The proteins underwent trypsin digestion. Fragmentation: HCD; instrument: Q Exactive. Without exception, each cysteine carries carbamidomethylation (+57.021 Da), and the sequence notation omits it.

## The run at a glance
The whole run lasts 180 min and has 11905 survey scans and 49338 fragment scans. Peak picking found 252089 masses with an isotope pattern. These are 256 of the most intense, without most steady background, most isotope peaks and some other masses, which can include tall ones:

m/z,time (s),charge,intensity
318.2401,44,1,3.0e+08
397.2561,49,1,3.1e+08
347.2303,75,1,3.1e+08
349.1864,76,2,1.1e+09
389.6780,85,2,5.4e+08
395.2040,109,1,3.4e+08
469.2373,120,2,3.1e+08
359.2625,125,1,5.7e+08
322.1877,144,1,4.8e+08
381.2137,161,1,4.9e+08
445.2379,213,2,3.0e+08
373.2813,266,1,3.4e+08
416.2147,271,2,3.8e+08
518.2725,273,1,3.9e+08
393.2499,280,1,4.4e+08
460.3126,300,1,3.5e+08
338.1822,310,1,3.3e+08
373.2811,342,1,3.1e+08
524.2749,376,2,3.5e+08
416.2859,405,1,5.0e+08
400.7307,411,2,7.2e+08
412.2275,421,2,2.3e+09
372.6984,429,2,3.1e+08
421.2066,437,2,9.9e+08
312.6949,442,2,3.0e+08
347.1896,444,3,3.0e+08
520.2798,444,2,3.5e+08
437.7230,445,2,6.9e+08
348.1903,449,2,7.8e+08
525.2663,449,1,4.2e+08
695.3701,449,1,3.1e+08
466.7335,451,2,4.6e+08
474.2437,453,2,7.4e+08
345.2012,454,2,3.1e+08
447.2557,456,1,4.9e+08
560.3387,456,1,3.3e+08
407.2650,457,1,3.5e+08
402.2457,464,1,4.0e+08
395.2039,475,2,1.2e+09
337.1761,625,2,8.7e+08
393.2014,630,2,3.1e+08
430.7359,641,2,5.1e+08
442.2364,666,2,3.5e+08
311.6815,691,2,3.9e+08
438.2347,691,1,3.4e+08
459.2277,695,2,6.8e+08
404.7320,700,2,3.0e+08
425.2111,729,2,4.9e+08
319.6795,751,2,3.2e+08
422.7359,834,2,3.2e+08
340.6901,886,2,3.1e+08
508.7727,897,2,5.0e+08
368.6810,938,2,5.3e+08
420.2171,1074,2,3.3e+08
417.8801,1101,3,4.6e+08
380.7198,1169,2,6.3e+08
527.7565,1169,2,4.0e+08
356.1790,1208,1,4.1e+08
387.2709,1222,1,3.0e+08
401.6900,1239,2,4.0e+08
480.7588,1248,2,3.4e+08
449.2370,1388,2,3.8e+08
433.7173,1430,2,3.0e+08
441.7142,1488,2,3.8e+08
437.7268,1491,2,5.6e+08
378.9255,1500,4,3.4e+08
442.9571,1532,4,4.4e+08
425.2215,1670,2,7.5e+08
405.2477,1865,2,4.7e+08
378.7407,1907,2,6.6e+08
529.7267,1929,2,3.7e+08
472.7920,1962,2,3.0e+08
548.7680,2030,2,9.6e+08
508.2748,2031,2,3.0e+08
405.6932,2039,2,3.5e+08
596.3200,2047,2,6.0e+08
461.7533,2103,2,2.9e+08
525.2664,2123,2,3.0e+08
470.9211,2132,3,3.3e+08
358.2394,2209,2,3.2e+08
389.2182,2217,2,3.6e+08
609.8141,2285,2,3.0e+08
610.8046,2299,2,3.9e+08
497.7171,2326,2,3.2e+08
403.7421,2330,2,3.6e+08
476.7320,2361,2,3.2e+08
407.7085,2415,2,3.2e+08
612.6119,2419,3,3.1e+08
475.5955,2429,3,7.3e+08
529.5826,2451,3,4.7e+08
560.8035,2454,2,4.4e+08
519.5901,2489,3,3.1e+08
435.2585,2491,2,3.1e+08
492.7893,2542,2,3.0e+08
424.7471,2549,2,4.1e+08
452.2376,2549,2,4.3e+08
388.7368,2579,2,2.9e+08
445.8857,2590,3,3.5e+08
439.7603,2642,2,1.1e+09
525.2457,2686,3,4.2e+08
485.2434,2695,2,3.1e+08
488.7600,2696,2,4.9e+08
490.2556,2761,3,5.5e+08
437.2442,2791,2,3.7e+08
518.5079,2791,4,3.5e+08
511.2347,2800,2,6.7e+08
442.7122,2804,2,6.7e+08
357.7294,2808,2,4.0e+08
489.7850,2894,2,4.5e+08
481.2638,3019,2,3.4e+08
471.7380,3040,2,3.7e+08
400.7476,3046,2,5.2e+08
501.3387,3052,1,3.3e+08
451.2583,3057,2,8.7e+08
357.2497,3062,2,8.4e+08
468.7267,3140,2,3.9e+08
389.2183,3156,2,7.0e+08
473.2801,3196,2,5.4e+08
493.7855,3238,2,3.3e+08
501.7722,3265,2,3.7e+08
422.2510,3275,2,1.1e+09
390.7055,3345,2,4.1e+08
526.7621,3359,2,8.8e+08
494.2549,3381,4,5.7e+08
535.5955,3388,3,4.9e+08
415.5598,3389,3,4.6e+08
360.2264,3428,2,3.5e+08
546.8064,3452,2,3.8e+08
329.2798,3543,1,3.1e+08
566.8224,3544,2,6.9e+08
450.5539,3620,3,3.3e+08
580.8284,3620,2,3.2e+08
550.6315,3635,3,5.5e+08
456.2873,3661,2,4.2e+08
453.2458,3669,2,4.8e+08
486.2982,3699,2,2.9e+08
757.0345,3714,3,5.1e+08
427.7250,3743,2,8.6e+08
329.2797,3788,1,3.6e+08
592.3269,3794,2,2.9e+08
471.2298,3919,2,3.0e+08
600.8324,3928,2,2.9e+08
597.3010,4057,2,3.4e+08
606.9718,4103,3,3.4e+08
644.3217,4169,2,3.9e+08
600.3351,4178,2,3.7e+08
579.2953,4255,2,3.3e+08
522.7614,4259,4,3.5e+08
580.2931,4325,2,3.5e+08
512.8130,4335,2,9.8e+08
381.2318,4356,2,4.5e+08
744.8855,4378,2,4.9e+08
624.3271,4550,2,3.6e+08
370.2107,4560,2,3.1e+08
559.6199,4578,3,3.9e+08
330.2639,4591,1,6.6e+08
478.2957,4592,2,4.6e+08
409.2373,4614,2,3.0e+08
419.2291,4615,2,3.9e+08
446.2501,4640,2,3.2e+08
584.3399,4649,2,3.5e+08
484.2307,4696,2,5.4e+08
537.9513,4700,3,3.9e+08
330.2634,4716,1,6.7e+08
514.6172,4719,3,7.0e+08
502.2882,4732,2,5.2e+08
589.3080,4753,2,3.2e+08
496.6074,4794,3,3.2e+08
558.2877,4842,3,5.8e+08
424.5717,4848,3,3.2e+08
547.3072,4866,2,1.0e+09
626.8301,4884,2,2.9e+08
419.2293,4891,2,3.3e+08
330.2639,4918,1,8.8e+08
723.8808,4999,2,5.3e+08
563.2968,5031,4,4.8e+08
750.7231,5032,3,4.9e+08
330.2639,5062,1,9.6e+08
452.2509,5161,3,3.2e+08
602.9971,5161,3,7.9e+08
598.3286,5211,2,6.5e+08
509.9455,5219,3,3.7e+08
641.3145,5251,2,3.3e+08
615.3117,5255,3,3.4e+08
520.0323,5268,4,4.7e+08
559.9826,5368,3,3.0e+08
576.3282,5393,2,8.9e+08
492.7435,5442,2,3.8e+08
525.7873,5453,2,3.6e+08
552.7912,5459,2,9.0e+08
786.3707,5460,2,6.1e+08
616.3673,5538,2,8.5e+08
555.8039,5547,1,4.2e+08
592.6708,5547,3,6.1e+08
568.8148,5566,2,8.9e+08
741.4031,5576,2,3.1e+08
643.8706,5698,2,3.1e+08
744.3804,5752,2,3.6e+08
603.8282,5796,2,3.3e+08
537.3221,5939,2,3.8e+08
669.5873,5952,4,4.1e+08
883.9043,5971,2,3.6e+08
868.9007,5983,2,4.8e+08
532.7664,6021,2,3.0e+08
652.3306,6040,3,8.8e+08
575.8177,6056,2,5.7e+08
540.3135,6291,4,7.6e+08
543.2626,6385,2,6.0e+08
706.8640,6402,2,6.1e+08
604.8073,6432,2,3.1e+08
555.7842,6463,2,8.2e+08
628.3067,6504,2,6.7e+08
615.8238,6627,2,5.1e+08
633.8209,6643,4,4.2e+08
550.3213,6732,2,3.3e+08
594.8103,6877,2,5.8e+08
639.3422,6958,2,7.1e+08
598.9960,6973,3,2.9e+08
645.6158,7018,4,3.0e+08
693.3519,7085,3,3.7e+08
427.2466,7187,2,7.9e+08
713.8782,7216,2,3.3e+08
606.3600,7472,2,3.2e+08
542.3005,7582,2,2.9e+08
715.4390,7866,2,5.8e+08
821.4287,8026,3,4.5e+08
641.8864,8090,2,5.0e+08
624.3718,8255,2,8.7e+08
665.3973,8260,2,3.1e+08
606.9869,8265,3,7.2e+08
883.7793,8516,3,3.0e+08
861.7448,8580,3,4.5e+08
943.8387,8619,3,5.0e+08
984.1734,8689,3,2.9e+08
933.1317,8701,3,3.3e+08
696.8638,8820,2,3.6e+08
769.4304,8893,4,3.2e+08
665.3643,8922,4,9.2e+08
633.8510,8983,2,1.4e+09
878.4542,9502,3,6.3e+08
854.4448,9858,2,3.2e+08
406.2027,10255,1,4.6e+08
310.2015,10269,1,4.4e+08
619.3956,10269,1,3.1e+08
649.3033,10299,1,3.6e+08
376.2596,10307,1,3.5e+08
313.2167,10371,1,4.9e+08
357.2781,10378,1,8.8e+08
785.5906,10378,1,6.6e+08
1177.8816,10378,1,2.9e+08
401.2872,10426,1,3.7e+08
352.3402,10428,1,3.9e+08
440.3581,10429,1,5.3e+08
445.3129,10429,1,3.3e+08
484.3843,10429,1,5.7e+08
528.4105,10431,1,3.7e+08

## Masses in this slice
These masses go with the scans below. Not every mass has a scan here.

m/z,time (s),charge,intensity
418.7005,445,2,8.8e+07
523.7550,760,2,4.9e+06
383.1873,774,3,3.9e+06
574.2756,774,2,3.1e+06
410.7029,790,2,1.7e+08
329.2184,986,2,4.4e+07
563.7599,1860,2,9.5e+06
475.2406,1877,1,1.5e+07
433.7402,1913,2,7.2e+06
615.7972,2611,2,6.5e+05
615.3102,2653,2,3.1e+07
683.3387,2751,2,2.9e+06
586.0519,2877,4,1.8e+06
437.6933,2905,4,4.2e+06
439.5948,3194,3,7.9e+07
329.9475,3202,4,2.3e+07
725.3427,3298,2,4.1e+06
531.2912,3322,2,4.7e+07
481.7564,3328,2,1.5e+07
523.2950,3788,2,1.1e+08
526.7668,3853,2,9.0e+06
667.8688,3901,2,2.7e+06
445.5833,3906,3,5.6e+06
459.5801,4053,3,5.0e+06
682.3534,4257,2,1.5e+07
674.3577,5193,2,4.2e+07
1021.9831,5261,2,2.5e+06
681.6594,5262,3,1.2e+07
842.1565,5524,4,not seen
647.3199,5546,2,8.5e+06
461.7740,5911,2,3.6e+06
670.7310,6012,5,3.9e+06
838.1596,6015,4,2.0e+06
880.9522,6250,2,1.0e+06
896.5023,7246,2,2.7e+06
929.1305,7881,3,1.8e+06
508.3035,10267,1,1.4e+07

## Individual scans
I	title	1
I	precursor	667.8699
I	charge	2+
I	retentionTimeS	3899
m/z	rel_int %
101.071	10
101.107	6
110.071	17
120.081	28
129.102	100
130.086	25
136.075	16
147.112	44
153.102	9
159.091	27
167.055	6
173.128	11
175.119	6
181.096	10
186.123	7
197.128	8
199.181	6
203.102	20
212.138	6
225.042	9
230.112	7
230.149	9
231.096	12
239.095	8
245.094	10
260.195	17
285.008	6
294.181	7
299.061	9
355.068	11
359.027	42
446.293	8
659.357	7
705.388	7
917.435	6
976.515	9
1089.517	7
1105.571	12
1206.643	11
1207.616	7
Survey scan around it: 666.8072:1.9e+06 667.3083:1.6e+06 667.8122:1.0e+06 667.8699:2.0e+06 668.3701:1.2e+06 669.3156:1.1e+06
Interpreted peaks: 147.112: y1; 260.195: y2; 446.293: y4; 705.388: y6; 1105.571: y10; 1206.643: y11; 230.149: b2; 129.102: y1-H2O; 130.086: y1-NH3; 212.138: b2-H2O; 101.107: a1; 659.357: precursor-NH3(2+); 101.071: imm Q
Peptide call: KTEASLMQSVLK 99%

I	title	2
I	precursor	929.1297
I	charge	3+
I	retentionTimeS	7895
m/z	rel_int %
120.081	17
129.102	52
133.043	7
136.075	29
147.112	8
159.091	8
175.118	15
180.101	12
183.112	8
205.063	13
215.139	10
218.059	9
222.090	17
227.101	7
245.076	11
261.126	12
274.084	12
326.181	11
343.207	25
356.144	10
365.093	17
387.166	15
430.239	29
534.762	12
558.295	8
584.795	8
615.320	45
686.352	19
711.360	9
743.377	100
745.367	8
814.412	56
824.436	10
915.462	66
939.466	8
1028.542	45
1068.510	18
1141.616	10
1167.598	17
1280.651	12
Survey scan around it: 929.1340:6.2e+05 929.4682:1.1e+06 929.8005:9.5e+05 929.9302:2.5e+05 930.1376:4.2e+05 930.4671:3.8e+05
Interpreted peaks: 175.118: y1; 343.207: y3; 430.239: y4; 558.295: y5; 615.320: y6; 686.352: y7; 743.377: y8; 814.412: y9; 915.462: y10; 1028.542: y11; 1141.616: y12; 711.360: b7; 824.436: b8; 939.466: b9; 1068.510: b10; 534.762: b10(2+); 1167.598: b11; 1280.651: b12; 326.181: y3-NH3; 205.063: internal M[Oxidation]G; 215.139: internal LT; 218.059: internal GC; 227.101: internal PE; 245.076: internal DE; 261.126: internal IM[Oxidation]; 356.144: internal PEE; 365.093: internal M[Oxidation]GC; 133.043: imm C(cam)
Peptide call: AGVKPEEIDEVIM[Oxidation]GCILTAGAGQSPAR 99%

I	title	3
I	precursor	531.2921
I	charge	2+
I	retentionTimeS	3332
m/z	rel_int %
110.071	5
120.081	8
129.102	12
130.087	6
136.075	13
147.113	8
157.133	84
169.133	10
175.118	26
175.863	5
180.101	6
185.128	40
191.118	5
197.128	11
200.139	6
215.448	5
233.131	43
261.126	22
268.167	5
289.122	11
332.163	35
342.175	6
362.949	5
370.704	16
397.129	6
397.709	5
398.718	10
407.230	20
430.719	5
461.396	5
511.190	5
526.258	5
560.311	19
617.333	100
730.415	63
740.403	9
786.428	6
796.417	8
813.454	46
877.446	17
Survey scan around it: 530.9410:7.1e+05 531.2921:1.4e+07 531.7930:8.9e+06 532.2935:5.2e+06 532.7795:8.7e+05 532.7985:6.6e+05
Interpreted peaks: 175.118: y1; 560.311: y5; 617.333: y6; 730.415: y7; 877.446: y8; 185.128: b2; 332.163: b3; 813.454: y8-CH4SO; 430.719: y8-NH3(2+); 157.133: a2; 233.131: internal IM[Oxidation]-CO; 261.126: internal IM[Oxidation]
Peptide call: AIM[Oxidation]LGANSIR 99%

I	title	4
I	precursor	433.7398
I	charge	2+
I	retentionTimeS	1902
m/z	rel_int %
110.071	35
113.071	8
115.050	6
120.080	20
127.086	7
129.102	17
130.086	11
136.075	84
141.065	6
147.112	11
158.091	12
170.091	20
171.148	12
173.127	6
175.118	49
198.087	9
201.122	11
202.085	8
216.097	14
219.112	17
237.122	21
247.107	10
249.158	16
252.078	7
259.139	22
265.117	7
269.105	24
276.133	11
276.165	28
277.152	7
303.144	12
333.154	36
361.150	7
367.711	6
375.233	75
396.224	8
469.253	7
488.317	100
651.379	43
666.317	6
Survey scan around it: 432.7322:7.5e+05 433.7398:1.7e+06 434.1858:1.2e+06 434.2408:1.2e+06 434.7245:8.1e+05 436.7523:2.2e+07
Interpreted peaks: 175.118: y1; 276.165: y2; 375.233: y3; 488.317: y4; 651.379: y5; 115.050: b2; 216.097: b3; 158.091: y1-NH3; 259.139: y2-NH3; 367.711: y6-H2O(2+); 396.224: y7-H2O(2+); 198.087: b3-H2O; 361.150: b4-H2O; 173.127: internal VT-CO; 201.122: internal VT; 237.122: internal TY-CO; 247.107: internal TY-H2O; 249.158: internal YL-CO; 265.117: internal TY; 277.152: internal YL; 136.075: imm Y
Peptide call: GGTYLVTR 99%

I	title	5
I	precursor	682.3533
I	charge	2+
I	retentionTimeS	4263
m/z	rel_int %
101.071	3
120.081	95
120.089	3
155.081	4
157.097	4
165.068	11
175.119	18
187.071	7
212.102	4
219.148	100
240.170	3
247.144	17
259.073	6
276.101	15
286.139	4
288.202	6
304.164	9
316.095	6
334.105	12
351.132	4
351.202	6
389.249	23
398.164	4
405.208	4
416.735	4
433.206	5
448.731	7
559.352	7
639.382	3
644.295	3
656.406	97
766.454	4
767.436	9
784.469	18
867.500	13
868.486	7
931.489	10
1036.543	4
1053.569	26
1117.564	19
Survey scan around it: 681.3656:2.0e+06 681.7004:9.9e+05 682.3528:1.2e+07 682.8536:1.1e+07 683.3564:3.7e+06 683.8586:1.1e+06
Interpreted peaks: 175.119: y1; 288.202: y2; 389.249: y3; 559.352: y5; 656.406: y6; 784.469: y7; 931.489: y8; 1117.564: y10; 247.144: b2; 304.164: b3; 433.206: b4; 639.382: y6-NH3; 766.454: y7-H2O; 767.436: y7-NH3; 867.500: y8-CH4SO; 1053.569: y10-CH4SO; 219.148: a2; 405.208: a4; 155.081: internal PG; 157.097: internal VG; 187.071: internal GE; 276.101: internal M[Oxidation]Q; 286.139: internal VGE; 316.095: internal GEM[Oxidation]-H2O; 334.105: internal GEM[Oxidation]; 101.071: imm Q; 120.081: imm F
Peptide call: FVGEM[Oxidation]QPGITLR 99%

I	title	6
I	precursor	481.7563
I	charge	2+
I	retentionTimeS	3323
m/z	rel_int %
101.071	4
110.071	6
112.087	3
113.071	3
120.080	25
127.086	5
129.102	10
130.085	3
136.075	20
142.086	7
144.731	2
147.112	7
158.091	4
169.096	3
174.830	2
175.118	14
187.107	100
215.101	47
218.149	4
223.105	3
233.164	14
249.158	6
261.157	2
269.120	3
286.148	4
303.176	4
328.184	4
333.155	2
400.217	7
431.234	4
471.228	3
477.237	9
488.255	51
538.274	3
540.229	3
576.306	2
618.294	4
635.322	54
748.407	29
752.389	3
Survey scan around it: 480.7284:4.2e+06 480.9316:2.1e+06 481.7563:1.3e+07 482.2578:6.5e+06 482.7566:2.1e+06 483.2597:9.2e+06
Interpreted peaks: 175.118: y1; 303.176: y2; 431.234: y3; 488.255: y4; 635.322: y5; 748.407: y6; 215.101: b2; 328.184: b3; 158.091: y1-NH3; 286.148: y2-NH3; 471.228: y4-NH3; 618.294: y5-NH3; 187.107: a2; 233.164: internal LF-CO; 261.157: internal LF; 333.155: internal FGQ; 101.071: imm Q; 112.087: imm R-NH3; 120.080: imm F
Peptide call: DVLFGQQR 99%

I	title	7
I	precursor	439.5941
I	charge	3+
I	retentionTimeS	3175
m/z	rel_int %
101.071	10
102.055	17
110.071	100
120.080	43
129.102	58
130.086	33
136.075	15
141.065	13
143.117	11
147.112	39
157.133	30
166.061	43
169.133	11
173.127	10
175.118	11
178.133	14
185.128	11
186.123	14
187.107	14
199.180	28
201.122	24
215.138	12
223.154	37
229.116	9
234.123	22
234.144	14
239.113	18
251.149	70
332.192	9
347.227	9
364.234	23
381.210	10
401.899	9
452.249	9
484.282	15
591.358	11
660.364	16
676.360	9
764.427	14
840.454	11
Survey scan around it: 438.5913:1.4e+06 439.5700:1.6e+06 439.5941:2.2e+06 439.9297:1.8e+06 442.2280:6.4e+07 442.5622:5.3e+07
Interpreted peaks: 147.112: y1; 347.227: y3; 484.282: y4; 840.454: y7; 401.899: y10(3+); 251.149: b2; 364.234: b3; 591.358: b5; 129.102: y1-H2O; 130.086: y1-NH3; 223.154: a2; 102.055: imm E; 110.071: imm H
Peptide call: IHIINLEHTVK 99%

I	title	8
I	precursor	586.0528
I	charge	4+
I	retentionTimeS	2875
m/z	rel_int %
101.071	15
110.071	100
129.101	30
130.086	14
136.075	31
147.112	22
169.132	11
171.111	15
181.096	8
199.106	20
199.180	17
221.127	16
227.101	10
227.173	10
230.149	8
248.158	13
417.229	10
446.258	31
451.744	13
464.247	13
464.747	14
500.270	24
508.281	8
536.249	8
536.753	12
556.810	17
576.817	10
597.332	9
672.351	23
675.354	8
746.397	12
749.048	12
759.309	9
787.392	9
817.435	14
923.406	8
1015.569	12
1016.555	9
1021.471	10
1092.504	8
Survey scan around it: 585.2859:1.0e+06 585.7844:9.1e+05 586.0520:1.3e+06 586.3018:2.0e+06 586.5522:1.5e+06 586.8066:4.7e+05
Interpreted peaks: 147.112: y1; 248.158: y2; 446.258: y4; 672.351: y6; 1021.471: y9; 1092.504: y10; 464.747: b8(2+); 500.270: b9(2+); 556.810: b10(2+); 417.229: b11(3+); 129.101: y1-H2O; 130.086: y1-NH3; 230.149: y2-H2O; 171.111: internal PT-CO; 181.096: internal PT-H2O; 199.106: internal PT; 227.101: internal PE; 110.071: imm H; 136.075: imm Y
Peptide call: PPHRPETLAIHAGYEPEPTTK 90%

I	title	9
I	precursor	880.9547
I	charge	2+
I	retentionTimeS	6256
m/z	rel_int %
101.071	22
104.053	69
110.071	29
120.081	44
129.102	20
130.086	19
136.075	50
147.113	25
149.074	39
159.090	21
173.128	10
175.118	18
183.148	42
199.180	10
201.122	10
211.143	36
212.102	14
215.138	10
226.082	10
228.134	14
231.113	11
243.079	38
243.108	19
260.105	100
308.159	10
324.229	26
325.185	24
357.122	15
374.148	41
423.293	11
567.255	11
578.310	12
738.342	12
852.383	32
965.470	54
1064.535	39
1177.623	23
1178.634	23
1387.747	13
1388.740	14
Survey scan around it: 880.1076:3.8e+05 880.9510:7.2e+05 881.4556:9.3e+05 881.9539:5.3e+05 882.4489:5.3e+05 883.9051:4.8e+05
Interpreted peaks: 147.113: y1; 578.310: y6; 738.342: y7; 852.383: y8; 965.470: y9; 1064.535: y10; 1177.623: y11; 1387.747: y13; 260.105: b2; 374.148: b3; 129.102: y1-H2O; 130.086: y1-NH3; 243.079: b2-NH3; 357.122: b3-NH3; 567.255: b5-NH3; 173.128: internal SI-CO; 183.148: internal PI-CO; 201.122: internal SI; 211.143: internal PI; 212.102: internal NP; 228.134: internal LN; 243.108: internal QN; 324.229: internal PIL; 325.185: internal NPI; 423.293: internal PILV; 101.071: imm Q; 104.053: imm M; 1178.634: y11 iso1; 1388.740: y13 iso1
Peptide call: MQNPILVLNCGSSSIK 99%

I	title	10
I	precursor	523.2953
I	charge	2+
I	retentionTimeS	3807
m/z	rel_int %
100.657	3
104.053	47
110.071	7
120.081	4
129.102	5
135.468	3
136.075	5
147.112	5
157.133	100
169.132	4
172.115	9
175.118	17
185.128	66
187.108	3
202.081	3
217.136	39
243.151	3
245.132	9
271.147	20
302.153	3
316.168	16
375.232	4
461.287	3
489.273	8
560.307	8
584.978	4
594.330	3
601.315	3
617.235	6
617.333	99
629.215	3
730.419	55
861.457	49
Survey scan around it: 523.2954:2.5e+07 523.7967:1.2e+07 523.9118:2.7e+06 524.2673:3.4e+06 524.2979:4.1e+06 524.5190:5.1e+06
Relative to scan 3, this peptide measures about 15.99 Da lighter. Shared peaks include that scan's b2, y1, y5, y6 and y7. Shifted by that mass: that scan's b3 to 316.168, y8 to 861.457.
Interpreted peaks: 175.118: y1; 375.232: y3; 489.273: y4; 560.307: y5; 617.333: y6; 730.419: y7; 861.457: y8; 185.128: b2; 316.168: b3; 157.133: a2; 202.081: internal NS; 217.136: internal IM-CO; 245.132: internal IM; 302.153: internal MLG; 104.053: imm M
Peptide call: AIMLGANSIR 99%

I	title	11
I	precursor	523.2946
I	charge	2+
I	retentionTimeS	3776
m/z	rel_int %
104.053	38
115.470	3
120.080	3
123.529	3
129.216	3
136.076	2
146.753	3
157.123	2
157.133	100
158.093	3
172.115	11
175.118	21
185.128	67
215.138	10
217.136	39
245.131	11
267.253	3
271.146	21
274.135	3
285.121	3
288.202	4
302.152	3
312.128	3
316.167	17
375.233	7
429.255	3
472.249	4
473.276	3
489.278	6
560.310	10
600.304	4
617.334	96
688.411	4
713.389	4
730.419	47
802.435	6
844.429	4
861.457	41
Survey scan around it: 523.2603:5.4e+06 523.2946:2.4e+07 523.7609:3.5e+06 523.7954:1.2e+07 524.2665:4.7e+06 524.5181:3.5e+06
Same precursor as scan 10. Shared peaks include that scan's b3, y1, y3, y4, y5, y6, y7 and y8.
Interpreted peaks: 175.118: y1; 288.202: y2; 375.233: y3; 489.278: y4; 560.310: y5; 617.334: y6; 730.419: y7; 861.457: y8; 185.128: b2; 316.167: b3; 429.255: b4; 158.093: y1-NH3; 472.249: y4-NH3; 600.304: y6-NH3; 713.389: y7-NH3; 844.429: y8-NH3; 157.133: a2; 217.136: internal IM-CO; 245.131: internal IM; 302.152: internal MLG; 104.053: imm M
Peptide call: AIMLGANSIR 99%

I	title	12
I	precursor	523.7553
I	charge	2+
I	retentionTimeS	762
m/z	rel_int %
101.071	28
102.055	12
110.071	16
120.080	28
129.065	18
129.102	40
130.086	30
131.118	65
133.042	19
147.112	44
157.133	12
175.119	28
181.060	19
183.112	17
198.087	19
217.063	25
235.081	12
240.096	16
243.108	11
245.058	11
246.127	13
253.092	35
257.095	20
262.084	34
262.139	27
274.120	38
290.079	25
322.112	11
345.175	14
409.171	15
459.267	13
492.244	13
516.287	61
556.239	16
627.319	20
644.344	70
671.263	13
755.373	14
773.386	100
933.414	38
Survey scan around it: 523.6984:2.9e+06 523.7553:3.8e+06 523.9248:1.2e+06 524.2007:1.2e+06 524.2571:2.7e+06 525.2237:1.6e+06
Interpreted peaks: 175.119: y1; 459.267: y4; 516.287: y5; 644.344: y6; 773.386: y7; 933.414: y8; 274.120: b2; 627.319: y6-NH3; 755.373: y7-H2O; 246.127: a2; 243.108: internal QGG; 101.071: imm Q; 102.055: imm E; 133.042: imm C(cam)
Peptide call: ICEQGGQVR 99%

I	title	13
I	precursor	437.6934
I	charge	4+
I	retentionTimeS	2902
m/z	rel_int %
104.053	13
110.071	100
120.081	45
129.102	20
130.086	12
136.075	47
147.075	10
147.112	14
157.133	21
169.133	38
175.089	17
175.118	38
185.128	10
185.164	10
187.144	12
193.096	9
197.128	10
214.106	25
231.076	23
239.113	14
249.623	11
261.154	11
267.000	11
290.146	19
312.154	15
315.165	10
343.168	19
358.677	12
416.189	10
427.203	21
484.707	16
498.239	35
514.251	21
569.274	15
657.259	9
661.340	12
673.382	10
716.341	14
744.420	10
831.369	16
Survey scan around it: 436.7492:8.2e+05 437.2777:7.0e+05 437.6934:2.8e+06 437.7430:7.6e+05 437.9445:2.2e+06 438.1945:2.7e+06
Interpreted peaks: 175.118: y1; 290.146: y2; 427.203: y3; 214.106: y3(2+); 498.239: y4; 249.623: y4(2+); 569.274: y5; 716.341: y6; 358.677: y6(2+); 831.369: y7; 416.189: y7(2+); 514.251: y9(2+); 343.168: y9(3+); 657.259: b6-CH4SO; 169.133: internal PV-CO; 197.128: internal PV; 239.113: internal TH; 312.154: internal PVD; 104.053: imm M; 110.071: imm H; 120.081: imm F; 136.075: imm Y
Peptide call: M[Oxidation]GYDTHPVDFAAHDR 99%

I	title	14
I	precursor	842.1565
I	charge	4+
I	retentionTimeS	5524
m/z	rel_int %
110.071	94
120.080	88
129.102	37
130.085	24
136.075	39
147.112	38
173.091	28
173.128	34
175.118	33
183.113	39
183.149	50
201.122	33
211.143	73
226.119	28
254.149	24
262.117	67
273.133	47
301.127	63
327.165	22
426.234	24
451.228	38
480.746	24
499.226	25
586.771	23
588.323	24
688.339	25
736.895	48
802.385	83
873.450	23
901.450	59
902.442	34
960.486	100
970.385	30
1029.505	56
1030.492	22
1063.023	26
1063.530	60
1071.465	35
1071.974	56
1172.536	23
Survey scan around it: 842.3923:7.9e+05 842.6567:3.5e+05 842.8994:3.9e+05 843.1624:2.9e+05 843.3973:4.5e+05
Interpreted peaks: 147.112: y1; 1172.536: y10; 586.771: y10(2+); 1071.465: y19(2+); 688.339: b6; 802.385: b7; 901.450: b8; 451.228: b8(2+); 129.102: y1-H2O; 130.085: y1-NH3; 873.450: a8; 110.071: imm H; 120.080: imm F; 136.075: imm Y; 1071.974: y19(2+) iso1
Peptide call: RLM[Oxidation]EAANVPLIPGYHGTNQDPEFLHSEADK 60%; or other 40%

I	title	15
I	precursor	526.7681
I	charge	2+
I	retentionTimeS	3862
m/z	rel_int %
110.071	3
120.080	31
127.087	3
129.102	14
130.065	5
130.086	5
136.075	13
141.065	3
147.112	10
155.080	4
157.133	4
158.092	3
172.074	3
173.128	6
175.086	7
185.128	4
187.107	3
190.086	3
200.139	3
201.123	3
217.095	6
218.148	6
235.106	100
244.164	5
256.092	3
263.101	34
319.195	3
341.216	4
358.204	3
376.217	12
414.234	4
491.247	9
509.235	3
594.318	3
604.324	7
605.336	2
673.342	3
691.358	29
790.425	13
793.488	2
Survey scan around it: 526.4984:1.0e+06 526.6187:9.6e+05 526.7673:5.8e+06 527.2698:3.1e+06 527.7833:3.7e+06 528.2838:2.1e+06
Interpreted peaks: 147.112: y1; 218.148: y2; 319.195: y3; 376.217: y4; 491.247: y5; 604.324: y6; 691.358: y7; 790.425: y8; 263.101: b2; 129.102: y1-H2O; 130.086: y1-NH3; 200.139: y2-H2O; 201.123: y2-NH3; 358.204: y4-H2O; 673.342: y7-H2O; 235.106: a2; 187.107: internal VS; 120.080: imm F
Peptide call: DFVSIN[Deamidated]GTAK 99%

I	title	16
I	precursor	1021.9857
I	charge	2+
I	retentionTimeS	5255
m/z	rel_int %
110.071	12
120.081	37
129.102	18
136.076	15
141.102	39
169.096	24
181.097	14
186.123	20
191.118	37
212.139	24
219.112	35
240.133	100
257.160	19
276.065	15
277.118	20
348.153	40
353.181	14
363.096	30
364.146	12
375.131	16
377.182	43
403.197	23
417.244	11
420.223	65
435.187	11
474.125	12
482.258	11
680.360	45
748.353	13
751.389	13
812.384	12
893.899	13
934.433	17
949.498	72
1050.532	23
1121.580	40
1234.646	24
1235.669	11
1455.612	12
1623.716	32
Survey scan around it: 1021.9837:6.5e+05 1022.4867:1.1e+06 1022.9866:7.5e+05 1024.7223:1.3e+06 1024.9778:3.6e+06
Interpreted peaks: 482.258: y4; 680.360: y6; 751.389: y7; 949.498: y9; 1050.532: y10; 1121.580: y11; 1234.646: y12; 219.112: b2; 348.153: b3; 435.187: b4; 129.102: y1-H2O; 191.118: a2; 363.096: internal SCD; 364.146: internal FES; 375.131: internal CDV; 120.081: imm F; 136.076: imm Y
Peptide call: AFESCDVIATPTAPTTAYK 99%

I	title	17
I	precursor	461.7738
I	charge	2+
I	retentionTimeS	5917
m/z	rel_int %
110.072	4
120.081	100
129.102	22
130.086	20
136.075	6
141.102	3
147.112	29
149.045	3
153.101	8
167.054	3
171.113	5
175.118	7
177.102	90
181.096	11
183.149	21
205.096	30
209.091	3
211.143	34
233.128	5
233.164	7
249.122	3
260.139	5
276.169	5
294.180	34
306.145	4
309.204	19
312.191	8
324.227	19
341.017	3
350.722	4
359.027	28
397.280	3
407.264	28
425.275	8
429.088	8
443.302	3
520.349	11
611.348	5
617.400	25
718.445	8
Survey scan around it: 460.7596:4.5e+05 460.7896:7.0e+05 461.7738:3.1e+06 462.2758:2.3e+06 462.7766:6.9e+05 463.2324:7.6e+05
Interpreted peaks: 147.112: y1; 294.180: y2; 407.264: y3; 520.349: y4; 617.400: y5; 309.204: y5(2+); 718.445: y6; 205.096: b2; 306.145: b3; 129.102: y1-H2O; 130.086: y1-NH3; 276.169: y2-H2O; 350.722: y6-H2O(2+); 611.348: b6-H2O; 177.102: a2; 183.149: internal PI-CO; 211.143: internal PI; 249.122: internal FT; 312.191: internal TPI; 324.227: internal PIL; 425.275: internal TPIL; 120.081: imm F
Peptide call: GFTPILFK 99%

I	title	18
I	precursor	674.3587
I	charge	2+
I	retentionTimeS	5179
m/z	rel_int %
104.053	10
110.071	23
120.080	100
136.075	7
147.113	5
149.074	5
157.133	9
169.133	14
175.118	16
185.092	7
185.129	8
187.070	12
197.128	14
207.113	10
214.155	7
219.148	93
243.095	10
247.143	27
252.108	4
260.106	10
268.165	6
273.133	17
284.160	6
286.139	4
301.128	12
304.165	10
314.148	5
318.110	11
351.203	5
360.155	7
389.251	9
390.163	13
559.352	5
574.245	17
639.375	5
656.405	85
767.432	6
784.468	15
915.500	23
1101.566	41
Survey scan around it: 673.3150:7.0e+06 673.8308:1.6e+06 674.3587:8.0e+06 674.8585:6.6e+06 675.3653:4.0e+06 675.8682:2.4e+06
Compared with scan 5, the neutral mass is about 15.99 Da lighter. Recurring here: that scan's b2, b3, y1, y3, y5, y6 and y7. Shifted by that mass: scan 5's y8 to 915.500, y10 to 1101.566.
Interpreted peaks: 175.118: y1; 389.251: y3; 559.352: y5; 656.405: y6; 784.468: y7; 915.500: y8; 1101.566: y10; 247.143: b2; 304.165: b3; 639.375: y6-NH3; 767.432: y7-NH3; 219.148: a2; 187.070: internal GE; 260.106: internal MQ; 268.165: internal PGI; 286.139: internal VGE; 318.110: internal GEM; 104.053: imm M; 120.080: imm F
Peptide call: FVGEMQPGITLR 99%

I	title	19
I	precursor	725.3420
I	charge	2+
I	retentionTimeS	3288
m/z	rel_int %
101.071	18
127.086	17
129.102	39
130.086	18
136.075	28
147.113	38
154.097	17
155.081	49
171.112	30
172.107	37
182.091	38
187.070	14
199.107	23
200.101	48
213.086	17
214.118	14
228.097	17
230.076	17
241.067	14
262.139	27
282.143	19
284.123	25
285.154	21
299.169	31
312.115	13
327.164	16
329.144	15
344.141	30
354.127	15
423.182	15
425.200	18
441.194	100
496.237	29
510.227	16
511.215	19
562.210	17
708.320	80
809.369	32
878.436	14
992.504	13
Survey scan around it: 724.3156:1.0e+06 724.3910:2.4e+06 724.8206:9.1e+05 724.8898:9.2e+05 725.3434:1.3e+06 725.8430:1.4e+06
Interpreted peaks: 147.113: y1; 262.139: y2; 425.200: y3; 496.237: y4; 708.320: y6; 809.369: y7; 200.101: b2; 299.169: b3; 129.102: y1-H2O; 130.086: y1-NH3; 182.091: b2-H2O; 282.143: b3-NH3; 510.227: b5-H2O; 511.215: b5-NH3; 101.071: a1; 172.107: a2; 171.112: internal AV; 187.070: internal DA; 199.107: internal TP; 213.086: internal PD; 214.118: internal VN; 230.076: internal ND; 284.123: internal PDA; 285.154: internal AVN; 329.144: internal VND; 562.210: internal PDAYD; 136.075: imm Y
Peptide call: QAVNDITPDAYDK 99%

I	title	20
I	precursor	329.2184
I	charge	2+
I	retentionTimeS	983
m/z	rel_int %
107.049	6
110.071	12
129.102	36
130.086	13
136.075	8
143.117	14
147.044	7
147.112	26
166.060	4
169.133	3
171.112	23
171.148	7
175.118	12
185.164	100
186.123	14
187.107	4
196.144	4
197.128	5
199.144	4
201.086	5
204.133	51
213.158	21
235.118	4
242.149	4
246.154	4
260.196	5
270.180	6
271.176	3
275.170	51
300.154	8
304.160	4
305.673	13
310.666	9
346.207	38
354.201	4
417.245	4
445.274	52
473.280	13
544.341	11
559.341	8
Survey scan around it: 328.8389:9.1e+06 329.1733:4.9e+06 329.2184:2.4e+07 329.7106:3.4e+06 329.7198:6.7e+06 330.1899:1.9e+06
Interpreted peaks: 147.112: y1; 204.133: y2; 275.170: y3; 346.207: y4; 445.274: y5; 544.341: y6; 213.158: b2; 129.102: y1-H2O; 130.086: y1-NH3; 186.123: y2-H2O; 187.107: y2-NH3; 185.164: a2; 143.117: internal VA-CO; 171.112: internal VA; 171.148: internal VV-CO; 199.144: internal VV; 242.149: internal VAA; 270.180: internal VVA
Peptide call: LVVAAGK 98%

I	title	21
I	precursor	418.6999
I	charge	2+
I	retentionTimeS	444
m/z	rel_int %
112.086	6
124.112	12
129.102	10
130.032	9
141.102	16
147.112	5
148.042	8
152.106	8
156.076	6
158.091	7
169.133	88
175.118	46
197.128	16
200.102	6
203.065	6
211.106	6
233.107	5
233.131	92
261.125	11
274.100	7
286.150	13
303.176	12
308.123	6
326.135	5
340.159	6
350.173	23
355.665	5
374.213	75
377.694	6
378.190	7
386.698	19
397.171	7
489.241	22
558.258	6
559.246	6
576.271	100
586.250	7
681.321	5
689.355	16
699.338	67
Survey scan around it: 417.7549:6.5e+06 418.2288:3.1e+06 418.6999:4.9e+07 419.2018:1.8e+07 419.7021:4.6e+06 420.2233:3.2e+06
Interpreted peaks: 175.118: y1; 303.176: y2; 374.213: y3; 489.241: y4; 576.271: y5; 689.355: y6; 261.125: b2; 158.091: y1-NH3; 286.150: y2-NH3; 558.258: y5-H2O; 559.246: y5-NH3; 197.128: b2-CH4SO; 233.131: a2; 386.698: precursor-CH4SO(2+); 200.102: internal AQ; 203.065: internal SD; 274.100: internal SDA; 112.086: imm R-NH3
Peptide call: M[Oxidation]LSDAQR 99%

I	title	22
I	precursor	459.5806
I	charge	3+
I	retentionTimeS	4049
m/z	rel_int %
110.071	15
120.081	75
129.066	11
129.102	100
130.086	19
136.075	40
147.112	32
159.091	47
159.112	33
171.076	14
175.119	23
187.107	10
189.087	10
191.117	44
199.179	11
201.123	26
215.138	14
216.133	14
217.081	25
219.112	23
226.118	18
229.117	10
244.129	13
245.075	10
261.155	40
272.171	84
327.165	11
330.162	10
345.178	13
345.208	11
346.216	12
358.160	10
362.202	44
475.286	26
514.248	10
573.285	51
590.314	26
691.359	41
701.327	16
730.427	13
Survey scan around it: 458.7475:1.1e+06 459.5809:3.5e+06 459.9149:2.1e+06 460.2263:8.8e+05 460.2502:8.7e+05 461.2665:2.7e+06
Interpreted peaks: none made
Peptide call: no reliable match

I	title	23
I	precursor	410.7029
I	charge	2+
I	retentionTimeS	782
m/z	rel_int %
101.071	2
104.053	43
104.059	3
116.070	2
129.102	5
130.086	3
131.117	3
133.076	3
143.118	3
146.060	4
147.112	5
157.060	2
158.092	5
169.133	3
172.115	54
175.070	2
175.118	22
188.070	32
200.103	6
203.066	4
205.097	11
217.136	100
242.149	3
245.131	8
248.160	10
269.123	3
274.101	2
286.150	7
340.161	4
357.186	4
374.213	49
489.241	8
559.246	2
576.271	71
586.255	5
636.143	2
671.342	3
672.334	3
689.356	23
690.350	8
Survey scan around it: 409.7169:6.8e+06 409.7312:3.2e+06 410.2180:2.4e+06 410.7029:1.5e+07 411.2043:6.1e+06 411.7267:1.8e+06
Relative to scan 21, the neutral mass is about 15.99 Da lighter. Shared peaks include that scan's y1, y3, y4, y5 and y6. Shifted by that mass: scan 21's b2 to 245.131.
Interpreted peaks: 175.118: y1; 374.213: y3; 489.241: y4; 576.271: y5; 689.356: y6; 245.131: b2; 158.092: y1-NH3; 286.150: y2-NH3; 357.186: y3-NH3; 559.246: y5-NH3; 671.342: y6-H2O; 672.334: y6-NH3; 217.136: a2; 175.070: internal SD-CO; 200.103: internal AQ; 203.066: internal SD; 274.101: internal SDA; 101.071: imm Q; 104.053: imm M
Peptide call: MLSDAQR 99%

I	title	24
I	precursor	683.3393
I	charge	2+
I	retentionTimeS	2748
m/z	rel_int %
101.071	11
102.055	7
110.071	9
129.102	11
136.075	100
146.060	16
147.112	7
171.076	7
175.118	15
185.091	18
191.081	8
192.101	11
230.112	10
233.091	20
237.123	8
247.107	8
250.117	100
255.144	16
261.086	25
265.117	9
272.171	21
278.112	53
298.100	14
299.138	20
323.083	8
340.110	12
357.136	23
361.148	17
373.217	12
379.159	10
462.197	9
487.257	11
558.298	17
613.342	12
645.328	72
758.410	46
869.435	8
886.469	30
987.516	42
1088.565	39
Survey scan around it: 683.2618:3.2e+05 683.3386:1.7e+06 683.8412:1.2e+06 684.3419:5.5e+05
Interpreted peaks: 175.118: y1; 272.171: y2; 373.217: y3; 487.257: y4; 558.298: y5; 645.328: y6; 758.410: y7; 886.469: y8; 987.516: y9; 1088.565: y10; 278.112: b2; 379.159: b3; 255.144: y2-NH3; 869.435: y8-NH3; 261.086: b2-NH3; 361.148: b3-H2O; 462.197: b4-H2O; 250.117: a2; 230.112: internal TQ; 237.123: internal YT-CO; 247.107: internal YT-H2O; 265.117: internal YT; 101.071: imm Q; 136.075: imm Y
Peptide call: NYTTQLSANTPR 99%

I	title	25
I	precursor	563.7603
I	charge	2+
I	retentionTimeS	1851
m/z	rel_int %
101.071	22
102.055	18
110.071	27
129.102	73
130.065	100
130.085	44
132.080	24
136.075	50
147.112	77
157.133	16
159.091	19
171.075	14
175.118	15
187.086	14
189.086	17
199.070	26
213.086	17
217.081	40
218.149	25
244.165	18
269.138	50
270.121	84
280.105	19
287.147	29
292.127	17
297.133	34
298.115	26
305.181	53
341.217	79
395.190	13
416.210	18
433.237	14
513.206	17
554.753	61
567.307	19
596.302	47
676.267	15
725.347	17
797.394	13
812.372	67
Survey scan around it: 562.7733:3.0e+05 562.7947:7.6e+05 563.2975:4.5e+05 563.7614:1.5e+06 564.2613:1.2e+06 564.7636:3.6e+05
Interpreted peaks: 147.112: y1; 305.181: y3; 433.237: y4; 596.302: y5; 725.347: y6; 812.372: y7; 129.102: y1-H2O; 130.085: y1-NH3; 416.210: y4-NH3; 297.133: b2-H2O; 298.115: b2-NH3; 513.206: b4-H2O; 676.267: b5-H2O; 101.071: a1; 287.147: a2; 554.753: precursor-H2O(2+); 189.086: internal SE-CO; 199.070: internal SE-H2O; 217.081: internal SE; 292.127: internal YQ; 102.055: imm E; 136.075: imm Y; 159.091: imm W
Peptide call: QWSEYQASK 98%

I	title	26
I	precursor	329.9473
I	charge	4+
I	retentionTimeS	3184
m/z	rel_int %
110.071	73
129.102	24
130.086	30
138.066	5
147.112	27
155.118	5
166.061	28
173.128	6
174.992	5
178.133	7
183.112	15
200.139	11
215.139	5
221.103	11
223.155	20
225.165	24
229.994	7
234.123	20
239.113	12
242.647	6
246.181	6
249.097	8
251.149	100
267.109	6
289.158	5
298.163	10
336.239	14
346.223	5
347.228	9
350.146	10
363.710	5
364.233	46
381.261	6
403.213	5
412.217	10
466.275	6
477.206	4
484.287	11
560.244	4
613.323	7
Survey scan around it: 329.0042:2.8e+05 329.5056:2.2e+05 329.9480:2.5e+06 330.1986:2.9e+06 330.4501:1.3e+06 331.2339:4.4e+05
Same neutral mass as scan 7, in a different charge state and at about the same time. Shared peaks include that scan's b2, b3, y1, y3 and y4.
Interpreted peaks: 147.112: y1; 246.181: y2; 347.228: y3; 484.287: y4; 242.647: y4(2+); 613.323: y5; 363.710: y6(2+); 251.149: b2; 364.233: b3; 129.102: y1-H2O; 130.086: y1-NH3; 466.275: y4-H2O; 298.163: y5-H2O(2+); 412.217: y7-NH3(2+); 346.223: b3-H2O; 223.155: a2; 336.239: a3; 221.103: internal HT-H2O; 239.113: internal HT; 249.097: internal EH-H2O; 267.109: internal EH; 110.071: imm H
Peptide call: IHIINLEHTVK 99%

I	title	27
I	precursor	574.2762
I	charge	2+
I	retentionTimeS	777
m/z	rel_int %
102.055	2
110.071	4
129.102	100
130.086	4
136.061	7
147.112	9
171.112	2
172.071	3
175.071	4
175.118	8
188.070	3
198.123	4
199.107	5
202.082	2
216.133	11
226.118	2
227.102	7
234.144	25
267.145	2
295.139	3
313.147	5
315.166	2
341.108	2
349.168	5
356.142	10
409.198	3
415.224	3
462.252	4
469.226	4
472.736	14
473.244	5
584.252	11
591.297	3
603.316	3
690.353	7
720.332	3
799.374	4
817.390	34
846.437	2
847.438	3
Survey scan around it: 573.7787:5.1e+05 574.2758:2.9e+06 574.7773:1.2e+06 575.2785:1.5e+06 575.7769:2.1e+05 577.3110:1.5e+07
Interpreted peaks: 147.112: y1; 234.144: y2; 349.168: y3; 462.252: y4; 591.297: y5; 720.332: y6; 817.390: y7; 409.198: y7(2+); 473.244: y8(2+); 799.374: b7; 129.102: y1-H2O; 130.086: y1-NH3; 216.133: y2-H2O; 313.147: b3-H2O; 175.071: a2; 356.142: internal PEE; 469.226: internal PEEL; 584.252: internal PEELD; 102.055: imm E
Peptide call: DSKPEELDSK 99%

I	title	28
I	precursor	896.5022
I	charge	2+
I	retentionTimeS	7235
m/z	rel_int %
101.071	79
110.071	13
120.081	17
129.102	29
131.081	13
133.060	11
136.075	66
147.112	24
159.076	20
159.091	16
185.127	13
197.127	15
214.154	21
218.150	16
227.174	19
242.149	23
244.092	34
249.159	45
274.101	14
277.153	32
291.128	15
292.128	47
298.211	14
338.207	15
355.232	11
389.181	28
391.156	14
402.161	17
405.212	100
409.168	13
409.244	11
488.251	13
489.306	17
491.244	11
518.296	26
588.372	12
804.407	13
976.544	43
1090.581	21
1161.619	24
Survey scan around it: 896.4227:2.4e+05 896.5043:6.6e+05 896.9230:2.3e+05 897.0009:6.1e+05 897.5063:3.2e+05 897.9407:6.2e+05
Interpreted peaks: 147.112: y1; 218.150: y2; 489.306: y5; 588.372: y6; 976.544: y9; 1090.581: y10; 1161.619: y11; 277.153: b2; 405.212: b3; 518.296: b4; 129.102: y1-H2O; 249.159: a2; 131.081: internal SA-CO; 159.076: internal SA; 185.127: internal LA; 214.154: internal QL-CO; 227.174: internal LL; 242.149: internal QL; 292.128: internal YQ; 298.211: internal LLA; 355.232: internal QLL; 389.181: internal PYQ; 488.251: internal PYQV; 101.071: imm Q; 136.075: imm Y
Peptide call: LYQLLANPYQVSALAK 99%

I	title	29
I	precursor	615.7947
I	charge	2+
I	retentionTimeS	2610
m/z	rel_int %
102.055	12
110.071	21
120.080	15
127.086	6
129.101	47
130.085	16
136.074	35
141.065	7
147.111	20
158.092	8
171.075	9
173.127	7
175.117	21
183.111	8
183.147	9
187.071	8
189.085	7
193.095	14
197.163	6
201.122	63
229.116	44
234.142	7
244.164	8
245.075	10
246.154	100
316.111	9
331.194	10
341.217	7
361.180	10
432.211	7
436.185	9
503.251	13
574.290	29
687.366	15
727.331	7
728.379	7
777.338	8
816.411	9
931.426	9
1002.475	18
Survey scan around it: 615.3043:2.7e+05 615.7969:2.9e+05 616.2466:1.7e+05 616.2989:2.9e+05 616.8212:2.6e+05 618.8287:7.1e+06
Interpreted peaks: 175.117: y1; 246.154: y2; 361.180: y3; 432.211: y4; 503.251: y5; 574.290: y6; 687.366: y7; 816.411: y8; 1002.475: y10; 229.116: b2; 158.092: y1-NH3; 201.122: a2; 187.071: internal AD; 245.075: internal DE; 316.111: internal EAD; 102.055: imm E
Peptide call: VEADELAAAN[Deamidated]AR 90%

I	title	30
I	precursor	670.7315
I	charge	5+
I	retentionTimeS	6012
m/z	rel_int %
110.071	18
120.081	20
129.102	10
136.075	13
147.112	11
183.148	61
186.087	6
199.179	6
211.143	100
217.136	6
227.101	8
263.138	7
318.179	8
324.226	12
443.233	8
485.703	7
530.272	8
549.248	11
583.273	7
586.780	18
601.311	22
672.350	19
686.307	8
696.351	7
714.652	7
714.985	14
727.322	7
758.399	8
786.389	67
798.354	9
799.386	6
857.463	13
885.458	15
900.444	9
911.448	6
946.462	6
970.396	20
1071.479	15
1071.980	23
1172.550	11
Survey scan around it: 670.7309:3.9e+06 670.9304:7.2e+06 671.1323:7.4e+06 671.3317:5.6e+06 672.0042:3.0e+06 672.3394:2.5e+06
Interpreted peaks: 147.112: y1; 549.248: y5; 686.307: y6; 799.386: y7; 946.462: y8; 1172.550: y10; 586.780: y10(2+); 1071.479: y19(2+); 714.652: y19(3+); 530.272: b4; 601.311: b5; 672.350: b6; 786.389: b7; 885.458: b8; 443.233: b8(2+); 129.102: y1-H2O; 758.399: a7; 857.463: a8; 183.148: internal PL-CO; 186.087: internal AN; 211.143: internal PL; 227.101: internal PE; 324.226: internal PLI; 110.071: imm H; 120.081: imm F; 136.075: imm Y; 714.985: y19(3+) iso1; 1071.980: y19(2+) iso1
Peptide call: RLMEAANVPLIPGYHGTNQDPEFLHSEADK 90%

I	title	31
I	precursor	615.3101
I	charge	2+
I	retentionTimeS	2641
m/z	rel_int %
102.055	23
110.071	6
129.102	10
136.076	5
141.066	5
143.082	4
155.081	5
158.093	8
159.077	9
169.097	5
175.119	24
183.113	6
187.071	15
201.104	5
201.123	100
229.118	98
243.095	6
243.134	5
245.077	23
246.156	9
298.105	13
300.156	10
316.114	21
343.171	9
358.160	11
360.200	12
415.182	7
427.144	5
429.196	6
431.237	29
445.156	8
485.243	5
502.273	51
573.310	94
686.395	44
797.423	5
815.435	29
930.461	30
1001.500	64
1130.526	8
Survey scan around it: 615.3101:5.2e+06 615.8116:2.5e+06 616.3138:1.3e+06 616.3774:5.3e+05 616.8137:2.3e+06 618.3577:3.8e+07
Relative to scan 29, this peptide measures about 0.97 Da lighter. The peaks in common include scan 29's b2, y1 and y2. Moved by the same mass: scan 29's y4 to 431.237, y5 to 502.273, y6 to 573.310, y7 to 686.395, y8 to 815.435.
Interpreted peaks: 175.119: y1; 246.156: y2; 360.200: y3; 431.237: y4; 502.273: y5; 573.310: y6; 686.395: y7; 815.435: y8; 930.461: y9; 1001.500: y10; 229.118: b2; 300.156: b3; 415.182: b4; 158.093: y1-NH3; 343.171: y3-NH3; 485.243: y5-NH3; 797.423: y8-H2O; 201.123: a2; 143.082: internal AA; 159.077: internal AD-CO; 187.071: internal AD; 243.134: internal EL; 245.077: internal DE; 298.105: internal EAD-H2O; 316.114: internal EAD; 358.160: internal DEL; 429.196: internal ADEL; 445.156: internal EADE; 102.055: imm E
Peptide call: VEADELAAANAR 99%

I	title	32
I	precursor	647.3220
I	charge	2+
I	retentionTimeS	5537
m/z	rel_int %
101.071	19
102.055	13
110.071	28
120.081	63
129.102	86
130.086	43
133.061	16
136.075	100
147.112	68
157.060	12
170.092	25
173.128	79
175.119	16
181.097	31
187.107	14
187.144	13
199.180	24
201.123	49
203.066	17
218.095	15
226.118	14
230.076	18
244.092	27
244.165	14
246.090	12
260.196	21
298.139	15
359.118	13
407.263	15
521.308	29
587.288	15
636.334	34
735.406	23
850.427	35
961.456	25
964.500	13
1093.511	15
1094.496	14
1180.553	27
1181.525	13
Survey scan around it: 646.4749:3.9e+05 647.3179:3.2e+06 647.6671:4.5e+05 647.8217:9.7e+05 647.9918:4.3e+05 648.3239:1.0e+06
Interpreted peaks: 147.112: y1; 260.196: y2; 407.263: y3; 521.308: y4; 636.334: y5; 735.406: y6; 850.427: y7; 1093.511: y9; 1180.553: y10; 201.123: b2; 129.102: y1-H2O; 130.086: y1-NH3; 961.456: y8-NH3; 298.139: b3-H2O; 173.128: a2; 203.066: internal SD; 230.076: internal DN; 244.092: internal DQ; 359.118: internal DQD; 101.071: imm Q; 120.081: imm F
Peptide call: ISDQDVDNFLK 99%

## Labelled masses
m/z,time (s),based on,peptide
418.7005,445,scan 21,M[Oxidation]LSDAQR
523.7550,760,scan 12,ICEQGGQVR
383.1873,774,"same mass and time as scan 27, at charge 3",DSKPEELDSK
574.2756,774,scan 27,DSKPEELDSK
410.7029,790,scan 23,MLSDAQR
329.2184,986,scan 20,LVVAAGK
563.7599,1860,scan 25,QWSEYQASK
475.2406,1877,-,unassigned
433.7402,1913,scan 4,GGTYLVTR
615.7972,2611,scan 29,VEADELAAAN[Deamidated]AR
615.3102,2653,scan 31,VEADELAAANAR
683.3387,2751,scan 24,NYTTQLSANTPR
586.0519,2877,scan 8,PPHRPETLAIHAGYEPEPTTK
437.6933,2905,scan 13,M[Oxidation]GYDTHPVDFAAHDR
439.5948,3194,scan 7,IHIINLEHTVK
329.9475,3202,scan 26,IHIINLEHTVK
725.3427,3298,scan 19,QAVNDITPDAYDK
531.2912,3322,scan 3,AIM[Oxidation]LGANSIR
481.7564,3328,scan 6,DVLFGQQR
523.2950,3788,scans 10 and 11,AIMLGANSIR
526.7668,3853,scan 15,DFVSIN[Deamidated]GTAK
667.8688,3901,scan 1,KTEASLMQSVLK
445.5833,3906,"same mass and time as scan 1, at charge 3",KTEASLMQSVLK
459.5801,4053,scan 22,unassigned
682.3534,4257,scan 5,FVGEM[Oxidation]QPGITLR
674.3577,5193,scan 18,FVGEMQPGITLR
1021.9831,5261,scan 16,AFESCDVIATPTAPTTAYK
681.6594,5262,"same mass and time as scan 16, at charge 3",AFESCDVIATPTAPTTAYK
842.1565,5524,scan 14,RLM[Oxidation]EAANVPLIPGYHGTNQDPEFLHSEADK (uncertain)
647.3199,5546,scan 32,ISDQDVDNFLK
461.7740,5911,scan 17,GFTPILFK
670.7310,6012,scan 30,RLMEAANVPLIPGYHGTNQDPEFLHSEADK
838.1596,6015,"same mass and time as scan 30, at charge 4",RLMEAANVPLIPGYHGTNQDPEFLHSEADK
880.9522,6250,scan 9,MQNPILVLNCGSSSIK
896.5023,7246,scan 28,LYQLLANPYQVSALAK
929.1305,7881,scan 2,AGVKPEEIDEVIM[Oxidation]GCILTAGAGQSPAR
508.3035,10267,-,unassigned